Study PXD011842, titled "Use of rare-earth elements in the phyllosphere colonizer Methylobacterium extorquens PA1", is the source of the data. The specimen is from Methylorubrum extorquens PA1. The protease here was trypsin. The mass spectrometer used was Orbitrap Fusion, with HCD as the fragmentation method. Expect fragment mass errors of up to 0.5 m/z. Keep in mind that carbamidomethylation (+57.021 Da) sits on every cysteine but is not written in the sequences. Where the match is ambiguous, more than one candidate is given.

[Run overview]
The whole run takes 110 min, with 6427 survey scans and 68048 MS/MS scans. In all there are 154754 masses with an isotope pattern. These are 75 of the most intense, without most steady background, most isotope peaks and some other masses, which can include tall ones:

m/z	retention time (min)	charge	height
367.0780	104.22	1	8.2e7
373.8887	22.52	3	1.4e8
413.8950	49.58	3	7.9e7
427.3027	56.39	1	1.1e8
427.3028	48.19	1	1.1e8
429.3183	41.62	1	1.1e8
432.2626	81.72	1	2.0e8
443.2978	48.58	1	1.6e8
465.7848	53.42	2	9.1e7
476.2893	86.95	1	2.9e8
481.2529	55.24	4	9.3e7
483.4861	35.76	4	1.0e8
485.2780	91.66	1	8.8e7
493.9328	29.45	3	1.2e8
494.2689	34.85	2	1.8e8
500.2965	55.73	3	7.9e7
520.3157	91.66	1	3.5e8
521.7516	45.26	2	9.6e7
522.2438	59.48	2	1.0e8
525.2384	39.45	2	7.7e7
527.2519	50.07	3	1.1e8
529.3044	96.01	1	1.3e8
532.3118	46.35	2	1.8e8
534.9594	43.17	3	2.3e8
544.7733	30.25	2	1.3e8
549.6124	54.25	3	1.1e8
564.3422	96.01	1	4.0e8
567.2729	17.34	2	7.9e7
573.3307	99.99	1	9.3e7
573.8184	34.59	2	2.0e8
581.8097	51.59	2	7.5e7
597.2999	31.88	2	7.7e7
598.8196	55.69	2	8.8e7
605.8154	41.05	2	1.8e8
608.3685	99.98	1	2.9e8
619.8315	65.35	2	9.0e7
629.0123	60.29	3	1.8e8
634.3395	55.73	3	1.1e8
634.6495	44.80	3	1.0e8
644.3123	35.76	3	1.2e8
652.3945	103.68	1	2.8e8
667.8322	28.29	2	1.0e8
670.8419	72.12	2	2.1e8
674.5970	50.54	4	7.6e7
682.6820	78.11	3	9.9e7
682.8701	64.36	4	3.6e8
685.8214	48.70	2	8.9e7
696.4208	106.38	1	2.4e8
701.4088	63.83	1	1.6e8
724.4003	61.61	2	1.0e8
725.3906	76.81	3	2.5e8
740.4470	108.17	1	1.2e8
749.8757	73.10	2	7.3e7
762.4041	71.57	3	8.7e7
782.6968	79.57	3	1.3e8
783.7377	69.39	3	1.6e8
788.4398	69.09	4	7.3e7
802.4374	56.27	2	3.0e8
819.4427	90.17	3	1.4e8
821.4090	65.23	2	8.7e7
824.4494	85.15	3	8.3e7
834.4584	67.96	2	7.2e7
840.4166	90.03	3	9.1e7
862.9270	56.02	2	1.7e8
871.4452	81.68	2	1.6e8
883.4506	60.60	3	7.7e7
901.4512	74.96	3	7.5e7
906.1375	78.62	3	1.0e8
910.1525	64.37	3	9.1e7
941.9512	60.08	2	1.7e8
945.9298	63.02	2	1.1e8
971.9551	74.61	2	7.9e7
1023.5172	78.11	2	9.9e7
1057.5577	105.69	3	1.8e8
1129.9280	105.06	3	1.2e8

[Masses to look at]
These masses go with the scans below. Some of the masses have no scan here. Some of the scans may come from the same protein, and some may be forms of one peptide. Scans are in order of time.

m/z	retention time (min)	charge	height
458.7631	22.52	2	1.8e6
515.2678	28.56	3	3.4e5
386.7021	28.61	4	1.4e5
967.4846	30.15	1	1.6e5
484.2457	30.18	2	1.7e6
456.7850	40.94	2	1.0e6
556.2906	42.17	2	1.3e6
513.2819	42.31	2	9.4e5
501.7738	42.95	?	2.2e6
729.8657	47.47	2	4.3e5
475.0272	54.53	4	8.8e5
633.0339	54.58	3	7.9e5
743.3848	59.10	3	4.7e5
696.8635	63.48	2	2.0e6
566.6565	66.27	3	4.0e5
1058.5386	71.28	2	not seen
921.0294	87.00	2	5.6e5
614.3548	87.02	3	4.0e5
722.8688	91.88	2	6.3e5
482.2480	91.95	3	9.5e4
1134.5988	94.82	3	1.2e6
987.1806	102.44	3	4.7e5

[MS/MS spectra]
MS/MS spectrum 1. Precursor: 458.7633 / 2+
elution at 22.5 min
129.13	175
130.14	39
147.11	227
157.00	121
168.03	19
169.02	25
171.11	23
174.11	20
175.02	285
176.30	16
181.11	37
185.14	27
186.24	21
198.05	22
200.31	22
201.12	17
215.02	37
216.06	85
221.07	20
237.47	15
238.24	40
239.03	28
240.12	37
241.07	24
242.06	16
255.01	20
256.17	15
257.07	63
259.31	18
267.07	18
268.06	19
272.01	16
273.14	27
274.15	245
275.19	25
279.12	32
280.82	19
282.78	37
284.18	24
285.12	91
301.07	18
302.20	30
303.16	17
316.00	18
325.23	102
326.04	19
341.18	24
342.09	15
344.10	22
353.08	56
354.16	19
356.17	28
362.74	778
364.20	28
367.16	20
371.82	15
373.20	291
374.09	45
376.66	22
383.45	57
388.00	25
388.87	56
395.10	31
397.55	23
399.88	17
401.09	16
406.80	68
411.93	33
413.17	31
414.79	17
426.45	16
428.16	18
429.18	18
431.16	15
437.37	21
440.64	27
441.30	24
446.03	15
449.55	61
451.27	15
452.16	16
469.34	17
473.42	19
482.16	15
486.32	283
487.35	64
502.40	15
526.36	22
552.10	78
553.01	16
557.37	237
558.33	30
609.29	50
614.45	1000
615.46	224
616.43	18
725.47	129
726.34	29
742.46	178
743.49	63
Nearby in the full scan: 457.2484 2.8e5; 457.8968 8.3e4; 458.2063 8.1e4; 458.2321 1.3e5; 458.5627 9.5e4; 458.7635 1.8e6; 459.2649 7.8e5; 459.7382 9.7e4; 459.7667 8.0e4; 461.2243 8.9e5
Assignments: 274.15 (y2) | 373.20 (y3) | 486.32 (y4) | 557.37 (y5) | 614.45 (y6) | 742.46 (y7) | 356.17 (y3-NH3) | 157.00 (b2-H2O) | 285.12 (b3-H2O) | 147.11 (a2) | 175.02 (b2 or y1) | 725.47 (y7-NH3 or b8-NH3) | 374.09 (y3 13C) | 487.35 (y4 13C) | 558.33 (y5 13C) | 615.46 (y6 13C) | 743.49 (y7 13C)
Top candidate: SSQGALVVR 0.99

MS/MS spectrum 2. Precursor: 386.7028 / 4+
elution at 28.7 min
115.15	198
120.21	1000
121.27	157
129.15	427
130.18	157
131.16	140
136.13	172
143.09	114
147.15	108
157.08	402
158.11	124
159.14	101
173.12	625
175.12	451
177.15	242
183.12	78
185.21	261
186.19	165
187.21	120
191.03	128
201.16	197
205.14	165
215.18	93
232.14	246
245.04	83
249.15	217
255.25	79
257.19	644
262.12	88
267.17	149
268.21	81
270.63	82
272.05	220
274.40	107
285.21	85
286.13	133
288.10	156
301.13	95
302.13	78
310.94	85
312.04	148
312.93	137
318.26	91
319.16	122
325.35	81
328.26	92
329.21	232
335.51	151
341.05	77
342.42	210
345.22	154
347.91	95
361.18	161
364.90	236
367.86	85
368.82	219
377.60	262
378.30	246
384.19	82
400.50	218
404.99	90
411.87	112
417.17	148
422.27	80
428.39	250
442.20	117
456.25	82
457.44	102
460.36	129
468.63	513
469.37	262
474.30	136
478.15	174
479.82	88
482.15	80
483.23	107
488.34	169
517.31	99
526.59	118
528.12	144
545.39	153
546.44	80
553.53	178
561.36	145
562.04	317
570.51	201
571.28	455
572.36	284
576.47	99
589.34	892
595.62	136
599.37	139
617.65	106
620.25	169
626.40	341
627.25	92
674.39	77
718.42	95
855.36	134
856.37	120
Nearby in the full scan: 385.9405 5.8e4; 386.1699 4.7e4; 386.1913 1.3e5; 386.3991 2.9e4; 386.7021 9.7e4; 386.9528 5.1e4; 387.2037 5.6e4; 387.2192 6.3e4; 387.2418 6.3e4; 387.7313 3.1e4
Assignments: 175.12 (y1) | 232.14 (y2) | 173.12 (y3++) | 474.30 (y4) | 589.34 (y5) | 718.42 (y6) | 855.36 (y7) | 428.39 (y7++) | 570.51 (y10++) | 157.08 (y1-H2O) | 345.22 (y3 or b7++) | 120.21 (imm. F)
Top candidate: TGFVGKVHEDELGR 0.99

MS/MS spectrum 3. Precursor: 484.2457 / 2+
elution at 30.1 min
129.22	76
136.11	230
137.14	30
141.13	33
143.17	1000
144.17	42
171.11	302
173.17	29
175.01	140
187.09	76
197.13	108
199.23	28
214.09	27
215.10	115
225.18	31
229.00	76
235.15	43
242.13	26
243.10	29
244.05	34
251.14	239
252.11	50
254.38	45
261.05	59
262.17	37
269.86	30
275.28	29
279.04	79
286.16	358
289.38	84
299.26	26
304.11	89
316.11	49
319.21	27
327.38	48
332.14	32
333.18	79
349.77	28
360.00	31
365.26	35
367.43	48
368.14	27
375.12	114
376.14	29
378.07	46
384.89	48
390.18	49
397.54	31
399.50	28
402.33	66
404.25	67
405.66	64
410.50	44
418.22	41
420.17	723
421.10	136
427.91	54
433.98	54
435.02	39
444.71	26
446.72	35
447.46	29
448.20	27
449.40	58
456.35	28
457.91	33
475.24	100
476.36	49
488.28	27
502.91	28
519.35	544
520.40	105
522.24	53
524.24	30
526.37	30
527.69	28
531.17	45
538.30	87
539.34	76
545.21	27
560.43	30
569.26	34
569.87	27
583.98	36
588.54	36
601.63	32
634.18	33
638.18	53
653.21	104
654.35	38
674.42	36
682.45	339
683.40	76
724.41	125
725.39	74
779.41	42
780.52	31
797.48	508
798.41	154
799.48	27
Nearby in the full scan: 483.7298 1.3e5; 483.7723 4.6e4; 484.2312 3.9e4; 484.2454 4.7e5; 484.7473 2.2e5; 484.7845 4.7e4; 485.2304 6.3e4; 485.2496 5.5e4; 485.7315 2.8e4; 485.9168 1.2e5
Assignments: 175.01 (y1) | 333.18 (y3) | 420.17 (y4) | 519.35 (y5) | 682.45 (y6) | 797.48 (y7) | 171.11 (b2) | 286.16 (b3) | 251.14 (y5-H2O++) | 779.41 (y7-H2O) | 143.17 (a2) | 475.24 (p-H2O++) | 136.11 (imm. Y) | 421.10 (y4 13C) | 520.40 (y5 13C) | 683.40 (y6 13C) | 798.41 (y7 13C)
Top candidate: GIDYVSSAR 0.99

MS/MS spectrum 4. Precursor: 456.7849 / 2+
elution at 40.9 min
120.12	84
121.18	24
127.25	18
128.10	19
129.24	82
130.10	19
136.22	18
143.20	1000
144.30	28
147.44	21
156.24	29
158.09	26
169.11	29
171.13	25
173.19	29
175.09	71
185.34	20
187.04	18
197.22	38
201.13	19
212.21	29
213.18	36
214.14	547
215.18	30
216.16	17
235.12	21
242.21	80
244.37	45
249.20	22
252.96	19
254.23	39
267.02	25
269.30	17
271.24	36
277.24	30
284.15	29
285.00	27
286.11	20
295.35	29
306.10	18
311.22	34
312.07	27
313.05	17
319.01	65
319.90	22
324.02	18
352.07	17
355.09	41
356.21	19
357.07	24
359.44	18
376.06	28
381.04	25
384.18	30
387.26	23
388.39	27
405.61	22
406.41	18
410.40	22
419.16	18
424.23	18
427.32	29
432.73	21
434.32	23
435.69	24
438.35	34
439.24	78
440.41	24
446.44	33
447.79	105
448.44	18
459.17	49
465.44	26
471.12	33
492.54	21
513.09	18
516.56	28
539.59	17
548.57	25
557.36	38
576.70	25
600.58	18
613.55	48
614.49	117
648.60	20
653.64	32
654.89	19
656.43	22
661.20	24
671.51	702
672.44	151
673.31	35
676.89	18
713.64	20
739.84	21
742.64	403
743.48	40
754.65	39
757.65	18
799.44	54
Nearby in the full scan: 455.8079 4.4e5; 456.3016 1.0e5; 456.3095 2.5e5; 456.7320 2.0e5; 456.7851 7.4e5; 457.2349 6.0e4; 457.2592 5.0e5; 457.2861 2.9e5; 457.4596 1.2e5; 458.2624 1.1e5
Assignments: none
Top candidate: none found

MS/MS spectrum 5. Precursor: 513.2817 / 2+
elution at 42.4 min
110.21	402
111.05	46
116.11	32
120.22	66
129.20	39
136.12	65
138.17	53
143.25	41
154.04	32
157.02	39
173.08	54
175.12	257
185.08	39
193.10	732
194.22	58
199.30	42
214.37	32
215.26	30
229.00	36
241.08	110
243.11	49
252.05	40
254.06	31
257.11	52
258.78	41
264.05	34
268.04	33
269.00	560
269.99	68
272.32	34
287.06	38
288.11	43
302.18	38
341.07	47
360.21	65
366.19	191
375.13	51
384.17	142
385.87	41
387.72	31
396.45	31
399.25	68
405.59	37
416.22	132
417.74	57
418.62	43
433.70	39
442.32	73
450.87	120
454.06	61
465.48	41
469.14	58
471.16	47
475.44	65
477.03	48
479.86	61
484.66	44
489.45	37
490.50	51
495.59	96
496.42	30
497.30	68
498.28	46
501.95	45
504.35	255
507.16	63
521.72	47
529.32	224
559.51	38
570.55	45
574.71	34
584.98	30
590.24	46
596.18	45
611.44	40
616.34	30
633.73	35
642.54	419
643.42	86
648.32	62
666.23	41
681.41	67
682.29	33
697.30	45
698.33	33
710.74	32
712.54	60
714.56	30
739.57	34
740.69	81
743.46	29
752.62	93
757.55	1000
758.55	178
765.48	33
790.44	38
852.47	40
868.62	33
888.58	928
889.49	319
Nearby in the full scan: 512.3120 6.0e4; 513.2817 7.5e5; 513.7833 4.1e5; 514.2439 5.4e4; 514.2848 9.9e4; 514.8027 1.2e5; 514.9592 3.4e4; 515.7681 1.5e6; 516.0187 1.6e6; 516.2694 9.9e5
Assignments: 175.12 (y1) | 416.22 (y4) | 529.32 (y5) | 642.54 (y6) | 757.55 (y7) | 888.58 (y8) | 269.00 (b2) | 384.17 (b3) | 497.30 (b4) | 681.41 (b6) | 752.62 (b7) | 399.25 (y4-NH3) | 366.19 (b3-H2O) | 241.08 (a2) | 504.35 (p-H2O++) | 643.42 (y6 13C) | 682.29 (b6 13C) | 758.55 (y7 13C) | 889.49 (y8 13C)
Top candidate: HMDLIAAVR 0.99

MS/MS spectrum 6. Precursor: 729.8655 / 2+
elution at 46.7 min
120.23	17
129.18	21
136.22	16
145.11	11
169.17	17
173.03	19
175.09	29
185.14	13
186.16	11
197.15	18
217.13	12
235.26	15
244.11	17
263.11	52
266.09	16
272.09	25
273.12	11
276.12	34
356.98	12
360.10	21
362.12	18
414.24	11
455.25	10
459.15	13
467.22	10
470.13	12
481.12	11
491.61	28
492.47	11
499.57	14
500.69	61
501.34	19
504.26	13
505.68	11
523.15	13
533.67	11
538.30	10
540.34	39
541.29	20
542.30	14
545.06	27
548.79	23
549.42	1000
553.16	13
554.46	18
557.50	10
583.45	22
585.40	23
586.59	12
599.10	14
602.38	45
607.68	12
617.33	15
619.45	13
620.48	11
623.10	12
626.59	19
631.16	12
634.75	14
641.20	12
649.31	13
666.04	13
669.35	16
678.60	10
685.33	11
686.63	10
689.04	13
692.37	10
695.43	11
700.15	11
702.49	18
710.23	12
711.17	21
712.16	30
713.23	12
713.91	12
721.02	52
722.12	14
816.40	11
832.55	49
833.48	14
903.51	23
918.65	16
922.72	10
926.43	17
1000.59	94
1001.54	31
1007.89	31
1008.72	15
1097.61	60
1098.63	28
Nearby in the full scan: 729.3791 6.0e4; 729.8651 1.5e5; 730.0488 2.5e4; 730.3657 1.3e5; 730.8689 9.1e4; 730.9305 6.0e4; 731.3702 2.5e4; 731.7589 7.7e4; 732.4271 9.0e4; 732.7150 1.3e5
Assignments: 175.09 (y1) | 602.38 (y6) | 832.55 (y8) | 903.51 (y9) | 1000.59 (y10) | 1097.61 (y11) | 549.42 (y11++) | 263.11 (b2) | 585.40 (y6-NH3) | 540.34 (y11-H2O++) | 721.02 (p-H2O++) | 833.48 (y8 13C) | 1001.54 (y10 13C) | 1098.63 (y11 13C)
Top candidate: FDVPPATEGPTTAR 0.99

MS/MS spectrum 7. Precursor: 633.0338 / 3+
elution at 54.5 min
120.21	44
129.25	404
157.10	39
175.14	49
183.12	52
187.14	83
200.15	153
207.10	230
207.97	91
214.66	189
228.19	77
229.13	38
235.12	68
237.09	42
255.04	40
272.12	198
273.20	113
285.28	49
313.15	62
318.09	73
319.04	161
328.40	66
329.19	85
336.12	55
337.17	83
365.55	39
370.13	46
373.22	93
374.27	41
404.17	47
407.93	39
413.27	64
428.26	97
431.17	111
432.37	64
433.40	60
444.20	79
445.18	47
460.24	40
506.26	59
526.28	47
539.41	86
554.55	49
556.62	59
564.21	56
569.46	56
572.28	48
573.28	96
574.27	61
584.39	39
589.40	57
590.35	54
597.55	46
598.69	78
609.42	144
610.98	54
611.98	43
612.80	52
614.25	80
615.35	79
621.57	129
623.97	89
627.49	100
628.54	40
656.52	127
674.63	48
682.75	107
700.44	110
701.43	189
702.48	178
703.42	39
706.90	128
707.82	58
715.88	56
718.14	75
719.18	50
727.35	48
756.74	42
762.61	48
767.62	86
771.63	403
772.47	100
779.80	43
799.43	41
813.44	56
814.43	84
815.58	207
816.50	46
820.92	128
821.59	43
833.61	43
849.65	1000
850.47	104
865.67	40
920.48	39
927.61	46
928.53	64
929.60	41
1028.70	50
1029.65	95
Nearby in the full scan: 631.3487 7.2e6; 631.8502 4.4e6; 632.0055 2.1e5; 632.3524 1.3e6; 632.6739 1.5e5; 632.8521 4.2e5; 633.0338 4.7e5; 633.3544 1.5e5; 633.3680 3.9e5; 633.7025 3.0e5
Assignments: 175.14 (y1) | 272.12 (y2) | 428.26 (y3) | 214.66 (y3++) | 584.39 (y10++) | 706.90 (y13++) | 771.63 (y14++) | 820.92 (y15++) | 849.65 (y16++) | 609.42 (y17+++) | 200.15 (b2) | 129.25 (b3++) | 337.17 (b7++) | 621.57 (b13++) | 656.52 (y5 or y12++)
Top candidate: AKGVETSGITAIILDRPR 0.99

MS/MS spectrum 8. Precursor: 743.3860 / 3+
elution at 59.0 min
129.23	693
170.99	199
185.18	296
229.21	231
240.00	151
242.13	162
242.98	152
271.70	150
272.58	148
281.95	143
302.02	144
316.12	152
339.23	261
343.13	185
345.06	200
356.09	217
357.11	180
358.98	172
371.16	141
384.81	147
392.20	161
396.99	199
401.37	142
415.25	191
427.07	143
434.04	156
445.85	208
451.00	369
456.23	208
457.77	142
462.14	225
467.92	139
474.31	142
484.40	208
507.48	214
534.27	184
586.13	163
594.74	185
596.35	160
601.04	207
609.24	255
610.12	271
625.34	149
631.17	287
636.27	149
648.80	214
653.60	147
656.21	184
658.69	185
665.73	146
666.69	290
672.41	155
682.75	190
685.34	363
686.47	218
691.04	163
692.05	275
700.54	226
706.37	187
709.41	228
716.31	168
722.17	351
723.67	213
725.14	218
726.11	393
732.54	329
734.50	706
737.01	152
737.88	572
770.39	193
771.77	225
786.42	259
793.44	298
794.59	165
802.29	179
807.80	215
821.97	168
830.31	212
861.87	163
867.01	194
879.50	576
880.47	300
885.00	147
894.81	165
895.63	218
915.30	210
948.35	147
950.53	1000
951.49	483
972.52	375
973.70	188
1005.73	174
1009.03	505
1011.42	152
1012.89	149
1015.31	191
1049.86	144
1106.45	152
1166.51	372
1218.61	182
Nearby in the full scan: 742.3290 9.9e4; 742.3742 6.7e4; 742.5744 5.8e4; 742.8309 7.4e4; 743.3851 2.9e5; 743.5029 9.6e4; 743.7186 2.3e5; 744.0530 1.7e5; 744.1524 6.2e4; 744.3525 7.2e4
Assignments: none
Top candidate: no confident match

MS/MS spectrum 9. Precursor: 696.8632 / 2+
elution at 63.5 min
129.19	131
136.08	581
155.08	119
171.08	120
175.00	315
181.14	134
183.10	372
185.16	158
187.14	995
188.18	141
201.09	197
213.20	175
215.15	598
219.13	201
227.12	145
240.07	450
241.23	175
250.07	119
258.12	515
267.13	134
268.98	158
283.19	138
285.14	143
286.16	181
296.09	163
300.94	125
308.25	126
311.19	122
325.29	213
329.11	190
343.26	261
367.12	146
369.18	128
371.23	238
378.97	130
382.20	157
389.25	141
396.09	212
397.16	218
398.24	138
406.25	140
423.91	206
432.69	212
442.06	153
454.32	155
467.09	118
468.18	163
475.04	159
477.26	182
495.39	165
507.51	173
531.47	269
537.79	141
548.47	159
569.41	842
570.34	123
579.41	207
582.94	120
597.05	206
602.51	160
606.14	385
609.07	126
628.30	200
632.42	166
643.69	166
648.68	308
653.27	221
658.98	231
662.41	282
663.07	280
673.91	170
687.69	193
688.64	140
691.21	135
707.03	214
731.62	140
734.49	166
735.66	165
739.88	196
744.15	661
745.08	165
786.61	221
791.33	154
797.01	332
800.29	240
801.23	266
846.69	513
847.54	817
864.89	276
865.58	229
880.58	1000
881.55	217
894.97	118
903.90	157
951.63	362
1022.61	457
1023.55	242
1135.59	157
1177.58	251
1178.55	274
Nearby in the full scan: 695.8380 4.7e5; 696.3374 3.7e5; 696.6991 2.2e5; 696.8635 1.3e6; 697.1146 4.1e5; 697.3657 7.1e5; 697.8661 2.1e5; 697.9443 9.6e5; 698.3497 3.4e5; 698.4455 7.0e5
Assignments: 406.25 (y3) | 569.41 (y4) | 880.58 (y7) | 951.63 (y8) | 1022.61 (y9) | 1135.59 (y10) | 258.12 (b3) | 371.23 (b4) | 129.19 (y1-H2O) | 389.25 (y3-NH3) | 495.39 (b6-H2O) | 343.26 (a4) | 136.08 (imm. Y) | 570.34 (y4 13C) | 881.55 (y7 13C) | 1023.55 (y9 13C)
Top candidate: GSLLAAPDVYMQK 0.99

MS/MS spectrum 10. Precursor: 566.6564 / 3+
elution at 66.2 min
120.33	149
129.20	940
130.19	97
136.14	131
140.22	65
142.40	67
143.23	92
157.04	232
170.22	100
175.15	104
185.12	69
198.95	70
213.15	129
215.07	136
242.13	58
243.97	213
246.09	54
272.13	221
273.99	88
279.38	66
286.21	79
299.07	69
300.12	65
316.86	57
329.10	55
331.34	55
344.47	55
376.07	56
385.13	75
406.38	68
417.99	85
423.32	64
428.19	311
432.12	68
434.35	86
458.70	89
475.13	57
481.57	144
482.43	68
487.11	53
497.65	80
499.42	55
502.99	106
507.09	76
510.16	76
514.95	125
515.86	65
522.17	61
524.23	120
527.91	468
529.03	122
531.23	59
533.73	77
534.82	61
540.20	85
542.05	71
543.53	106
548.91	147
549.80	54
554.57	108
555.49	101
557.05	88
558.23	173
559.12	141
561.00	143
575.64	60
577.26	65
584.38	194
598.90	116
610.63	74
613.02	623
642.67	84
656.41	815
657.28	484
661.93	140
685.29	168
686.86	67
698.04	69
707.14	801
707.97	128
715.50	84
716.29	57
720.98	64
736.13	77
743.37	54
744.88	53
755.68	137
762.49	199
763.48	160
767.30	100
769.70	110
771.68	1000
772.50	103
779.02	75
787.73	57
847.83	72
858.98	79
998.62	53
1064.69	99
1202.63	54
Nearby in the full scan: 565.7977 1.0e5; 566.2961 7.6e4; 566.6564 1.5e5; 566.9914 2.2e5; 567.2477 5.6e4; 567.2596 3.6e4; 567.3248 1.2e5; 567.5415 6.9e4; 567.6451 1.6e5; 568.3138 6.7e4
Relative to scan 7, this peptide measures about 199.13 Da lighter. Shared peaks include that scan's y1, y2, y3, y10++, y13++ and y14++.
Assignments: 175.15 (y1) | 272.13 (y2) | 428.19 (y3) | 527.91 (y9++) | 584.38 (y10++) | 613.02 (y11++) | 707.14 (y13++) | 771.68 (y14++) | 514.95 (y14+++) | 157.04 (b2) | 286.21 (b3) | 531.23 (b6) | 129.20 (a2) | 656.41 (y5 or y12++) | 762.49 (b15++ or y14-H2O++) | 561.00 (p-H2O+++)
Top candidate: GVETSGITAIILDRPR 0.99

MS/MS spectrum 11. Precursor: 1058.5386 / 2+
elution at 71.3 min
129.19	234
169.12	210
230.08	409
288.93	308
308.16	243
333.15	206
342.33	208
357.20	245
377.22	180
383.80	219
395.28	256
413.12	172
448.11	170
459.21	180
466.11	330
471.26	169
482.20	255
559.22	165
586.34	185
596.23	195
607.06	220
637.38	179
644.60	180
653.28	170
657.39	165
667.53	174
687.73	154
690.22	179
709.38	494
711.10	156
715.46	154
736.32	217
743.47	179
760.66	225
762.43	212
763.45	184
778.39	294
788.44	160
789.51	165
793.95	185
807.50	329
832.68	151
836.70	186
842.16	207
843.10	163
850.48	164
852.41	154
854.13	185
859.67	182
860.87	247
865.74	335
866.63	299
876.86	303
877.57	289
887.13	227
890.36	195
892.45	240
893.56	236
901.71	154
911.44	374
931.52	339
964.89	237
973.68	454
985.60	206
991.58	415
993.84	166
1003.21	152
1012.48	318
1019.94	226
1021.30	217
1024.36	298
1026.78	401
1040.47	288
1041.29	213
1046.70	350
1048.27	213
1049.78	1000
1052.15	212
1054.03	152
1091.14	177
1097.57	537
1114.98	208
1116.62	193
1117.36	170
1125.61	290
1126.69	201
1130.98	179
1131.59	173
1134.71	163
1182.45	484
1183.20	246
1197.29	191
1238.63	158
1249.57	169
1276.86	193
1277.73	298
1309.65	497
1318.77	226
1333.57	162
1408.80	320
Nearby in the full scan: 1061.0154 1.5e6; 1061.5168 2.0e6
Assignments: 709.38 (y6) | 911.44 (y8) | 1125.61 (y10) | 1238.63 (y11) | 1309.65 (y12) | 1408.80 (y13) | 973.68 (y19++) | 308.16 (b3) | 395.28 (b4) | 637.38 (b7) | 807.50 (b9) | 991.58 (b11) | 377.22 (b4-H2O) | 789.51 (b9-H2O) | 1049.78 (p-H2O++) | 1126.69 (y10 13C)
Top candidate: VAHSAGNAVALTLSDAFCVGR 0.99

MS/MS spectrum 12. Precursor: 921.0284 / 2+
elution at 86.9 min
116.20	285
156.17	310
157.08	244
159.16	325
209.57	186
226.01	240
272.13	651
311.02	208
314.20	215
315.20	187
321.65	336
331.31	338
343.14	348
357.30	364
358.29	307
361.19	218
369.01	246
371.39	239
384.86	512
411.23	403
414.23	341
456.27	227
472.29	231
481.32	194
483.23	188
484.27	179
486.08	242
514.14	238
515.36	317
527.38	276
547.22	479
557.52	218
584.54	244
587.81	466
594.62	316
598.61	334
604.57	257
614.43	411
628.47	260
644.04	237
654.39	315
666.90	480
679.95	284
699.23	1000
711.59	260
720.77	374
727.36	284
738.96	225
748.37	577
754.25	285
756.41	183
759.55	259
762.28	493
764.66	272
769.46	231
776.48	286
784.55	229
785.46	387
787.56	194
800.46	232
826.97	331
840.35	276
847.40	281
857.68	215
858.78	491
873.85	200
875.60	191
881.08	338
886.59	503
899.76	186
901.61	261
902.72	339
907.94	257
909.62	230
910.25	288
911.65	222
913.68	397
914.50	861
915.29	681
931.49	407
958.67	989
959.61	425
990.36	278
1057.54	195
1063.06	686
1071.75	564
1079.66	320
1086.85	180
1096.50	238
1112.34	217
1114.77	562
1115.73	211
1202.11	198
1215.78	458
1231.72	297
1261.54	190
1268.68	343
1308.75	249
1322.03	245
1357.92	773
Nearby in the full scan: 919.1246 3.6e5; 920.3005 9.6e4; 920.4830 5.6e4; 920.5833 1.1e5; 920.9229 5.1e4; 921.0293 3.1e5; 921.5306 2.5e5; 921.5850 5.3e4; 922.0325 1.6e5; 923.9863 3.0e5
Assignments: 331.31 (y3) | 515.36 (y5) | 628.47 (y6) | 857.68 (y9) | 958.67 (y10) | 1057.54 (y11) | 1114.77 (y12) | 1215.78 (y13) | 644.04 (y14++) | 1357.92 (y15) | 785.46 (y17++) | 272.13 (b3) | 727.36 (b8) | 784.55 (b9) | 314.20 (y3-NH3) | 1308.75 (b15-H2O) | 456.27 (a5) | 527.38 (a6) | 756.41 (y8 or a9) | 959.61 (y10 13C) | 1115.73 (y12 13C)
Top candidate: GDVIVAATGVTTGALLAGVR 0.99

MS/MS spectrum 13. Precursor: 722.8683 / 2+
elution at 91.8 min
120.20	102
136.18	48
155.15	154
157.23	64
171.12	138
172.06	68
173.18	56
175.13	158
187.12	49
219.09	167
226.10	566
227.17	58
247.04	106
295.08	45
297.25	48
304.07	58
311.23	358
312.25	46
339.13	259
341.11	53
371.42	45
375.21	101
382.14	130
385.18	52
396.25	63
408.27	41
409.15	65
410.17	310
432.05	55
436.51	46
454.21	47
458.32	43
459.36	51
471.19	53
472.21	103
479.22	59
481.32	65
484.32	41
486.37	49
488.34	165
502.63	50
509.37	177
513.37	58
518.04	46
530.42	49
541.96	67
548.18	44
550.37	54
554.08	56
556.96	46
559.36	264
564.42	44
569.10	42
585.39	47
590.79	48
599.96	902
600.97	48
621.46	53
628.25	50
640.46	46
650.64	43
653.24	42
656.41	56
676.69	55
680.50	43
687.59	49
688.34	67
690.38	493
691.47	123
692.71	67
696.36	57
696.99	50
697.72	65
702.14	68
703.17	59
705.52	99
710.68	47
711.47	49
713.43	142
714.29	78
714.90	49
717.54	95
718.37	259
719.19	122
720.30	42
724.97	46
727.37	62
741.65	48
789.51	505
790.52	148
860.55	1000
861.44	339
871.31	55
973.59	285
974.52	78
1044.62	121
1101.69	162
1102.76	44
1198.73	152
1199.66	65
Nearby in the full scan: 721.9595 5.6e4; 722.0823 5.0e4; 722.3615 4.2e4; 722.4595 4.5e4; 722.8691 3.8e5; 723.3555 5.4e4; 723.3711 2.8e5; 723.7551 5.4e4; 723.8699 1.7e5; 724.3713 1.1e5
Assignments: 175.13 (y1) | 375.21 (y3) | 488.34 (y4) | 559.36 (y5) | 690.38 (y6) | 789.51 (y7) | 860.55 (y8) | 973.59 (y9) | 1044.62 (y10) | 1101.69 (y11) | 1198.73 (y12) | 599.96 (y12++) | 247.04 (b2) | 472.21 (b5) | 585.39 (b6) | 656.41 (b7) | 157.23 (y1-H2O) | 454.21 (b5-H2O) | 219.09 (a2) | 691.47 (y6 13C) | 790.52 (y7 13C) | 861.44 (y8 13C) | 974.52 (y9 13C) | 1102.76 (y11 13C) | 1199.66 (y12 13C)
Top candidate: DMPGAIAVMALAER 0.99

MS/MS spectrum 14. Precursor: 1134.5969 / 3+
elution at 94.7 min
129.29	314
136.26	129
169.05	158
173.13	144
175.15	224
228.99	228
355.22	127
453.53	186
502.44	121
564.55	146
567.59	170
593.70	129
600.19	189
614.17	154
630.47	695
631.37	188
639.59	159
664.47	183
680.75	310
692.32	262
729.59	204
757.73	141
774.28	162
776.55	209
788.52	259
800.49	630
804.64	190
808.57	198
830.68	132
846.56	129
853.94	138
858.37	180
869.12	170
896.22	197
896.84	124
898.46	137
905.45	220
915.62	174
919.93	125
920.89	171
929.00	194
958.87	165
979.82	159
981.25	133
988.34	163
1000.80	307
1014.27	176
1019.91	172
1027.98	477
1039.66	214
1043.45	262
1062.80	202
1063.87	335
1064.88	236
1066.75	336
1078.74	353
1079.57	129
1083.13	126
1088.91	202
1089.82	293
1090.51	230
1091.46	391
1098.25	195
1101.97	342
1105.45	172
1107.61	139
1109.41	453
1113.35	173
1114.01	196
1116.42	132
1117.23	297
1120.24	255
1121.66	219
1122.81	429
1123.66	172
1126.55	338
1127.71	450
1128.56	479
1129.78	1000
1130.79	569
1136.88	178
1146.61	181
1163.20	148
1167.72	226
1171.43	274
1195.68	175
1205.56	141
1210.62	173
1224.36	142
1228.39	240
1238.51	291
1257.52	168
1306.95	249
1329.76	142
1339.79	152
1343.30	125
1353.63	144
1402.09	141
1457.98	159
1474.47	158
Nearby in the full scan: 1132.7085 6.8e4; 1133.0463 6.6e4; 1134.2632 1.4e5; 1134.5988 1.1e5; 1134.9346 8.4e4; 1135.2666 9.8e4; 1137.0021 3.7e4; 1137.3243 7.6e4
Assignments: none
Top candidate: unidentified

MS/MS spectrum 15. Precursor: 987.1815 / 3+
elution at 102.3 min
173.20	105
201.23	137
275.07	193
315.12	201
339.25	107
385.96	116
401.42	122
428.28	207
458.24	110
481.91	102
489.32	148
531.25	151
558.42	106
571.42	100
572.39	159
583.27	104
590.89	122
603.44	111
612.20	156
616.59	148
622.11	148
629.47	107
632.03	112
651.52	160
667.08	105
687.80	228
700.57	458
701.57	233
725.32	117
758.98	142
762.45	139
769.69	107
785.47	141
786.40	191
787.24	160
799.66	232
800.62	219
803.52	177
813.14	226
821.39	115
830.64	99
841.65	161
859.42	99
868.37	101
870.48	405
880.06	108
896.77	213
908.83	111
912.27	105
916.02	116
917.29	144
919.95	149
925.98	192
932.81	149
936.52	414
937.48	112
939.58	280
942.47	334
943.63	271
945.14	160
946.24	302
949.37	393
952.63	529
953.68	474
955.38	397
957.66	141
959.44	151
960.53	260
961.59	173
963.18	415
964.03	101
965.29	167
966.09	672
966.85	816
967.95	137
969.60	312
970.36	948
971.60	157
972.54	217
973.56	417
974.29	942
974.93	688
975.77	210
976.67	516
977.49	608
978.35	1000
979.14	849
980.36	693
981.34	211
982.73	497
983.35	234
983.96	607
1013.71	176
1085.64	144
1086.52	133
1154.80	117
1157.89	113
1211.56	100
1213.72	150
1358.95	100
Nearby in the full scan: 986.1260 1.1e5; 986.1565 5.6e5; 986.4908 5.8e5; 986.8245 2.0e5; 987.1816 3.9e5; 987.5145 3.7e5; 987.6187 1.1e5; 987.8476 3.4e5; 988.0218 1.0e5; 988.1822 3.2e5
Assignments: 275.07 (y3) | 572.39 (y6) | 700.57 (y8) | 799.66 (y9) | 870.48 (y10) | 1085.64 (y12) | 1213.72 (y14) | 936.52 (y22++) | 1013.71 (y24++) | 315.12 (b3) | 428.28 (b4) | 803.52 (b7) | 830.64 (b17++) | 785.47 (b7-H2O) | 786.40 (b7-NH3) | 701.57 (y8 13C)
Top candidate: AENLFEVMGPATVVSGGSGANTAVGAALLGAK 0.90

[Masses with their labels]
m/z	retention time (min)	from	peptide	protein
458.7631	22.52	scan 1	SSQGALVVR	Adenosine kinase (A0A1S1P509)
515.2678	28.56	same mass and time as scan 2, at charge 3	TGFVGKVHEDELGR	Adenosine kinase (A0A1S1P509)
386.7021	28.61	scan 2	TGFVGKVHEDELGR	Adenosine kinase (A0A1S1P509)
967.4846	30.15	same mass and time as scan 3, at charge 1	GIDYVSSAR	Adenosine kinase (A0A1S1P509)
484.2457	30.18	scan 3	GIDYVSSAR	Adenosine kinase (A0A1S1P509)
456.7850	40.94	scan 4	unassigned	-
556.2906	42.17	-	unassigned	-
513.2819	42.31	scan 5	HMDLIAAVR	glpX
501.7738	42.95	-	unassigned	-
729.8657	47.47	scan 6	FDVPPATEGPTTAR	Adenosine kinase (A0A1S1P509)
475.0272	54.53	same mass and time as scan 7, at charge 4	AKGVETSGITAIILDRPR	glpX
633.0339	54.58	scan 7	AKGVETSGITAIILDRPR	glpX
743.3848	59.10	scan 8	unassigned	-
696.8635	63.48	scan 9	GSLLAAPDVYMQK	glpX
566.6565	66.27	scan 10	GVETSGITAIILDRPR	glpX
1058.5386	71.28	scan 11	VAHSAGNAVALTLSDAFCVGR	Adenosine kinase (A0A1S1P509)
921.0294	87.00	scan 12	GDVIVAATGVTTGALLAGVR	glpX
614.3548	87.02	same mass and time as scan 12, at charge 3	GDVIVAATGVTTGALLAGVR	glpX
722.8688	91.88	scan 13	DMPGAIAVMALAER	glpX
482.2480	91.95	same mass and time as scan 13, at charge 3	DMPGAIAVMALAER	glpX
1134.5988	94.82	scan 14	unassigned	-
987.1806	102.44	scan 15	AENLFEVMGPATVVSGGSGANTAVGAALLGAK	Adenosine kinase (A0A1S1P509)

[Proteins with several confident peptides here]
- Scans 1, 2, 3, 6, 11 and 15: 6 peptides of Adenosine kinase (BK022_13395, A0A1S1P509, Methylorubrum extorquens). These scans cover residues 44-89, 102-115, 176-196, 254-262 and 298-306 of its 337 residues.
- Scans 5, 7, 9, 10, 12 and 13: 6 peptides of Fructose-1,6-bisphosphatase (glpX, A0A1S1NZH6, Methylorubrum extorquens). These scans cover residues 108-134, 162-188 and 277-296 of its 331 residues.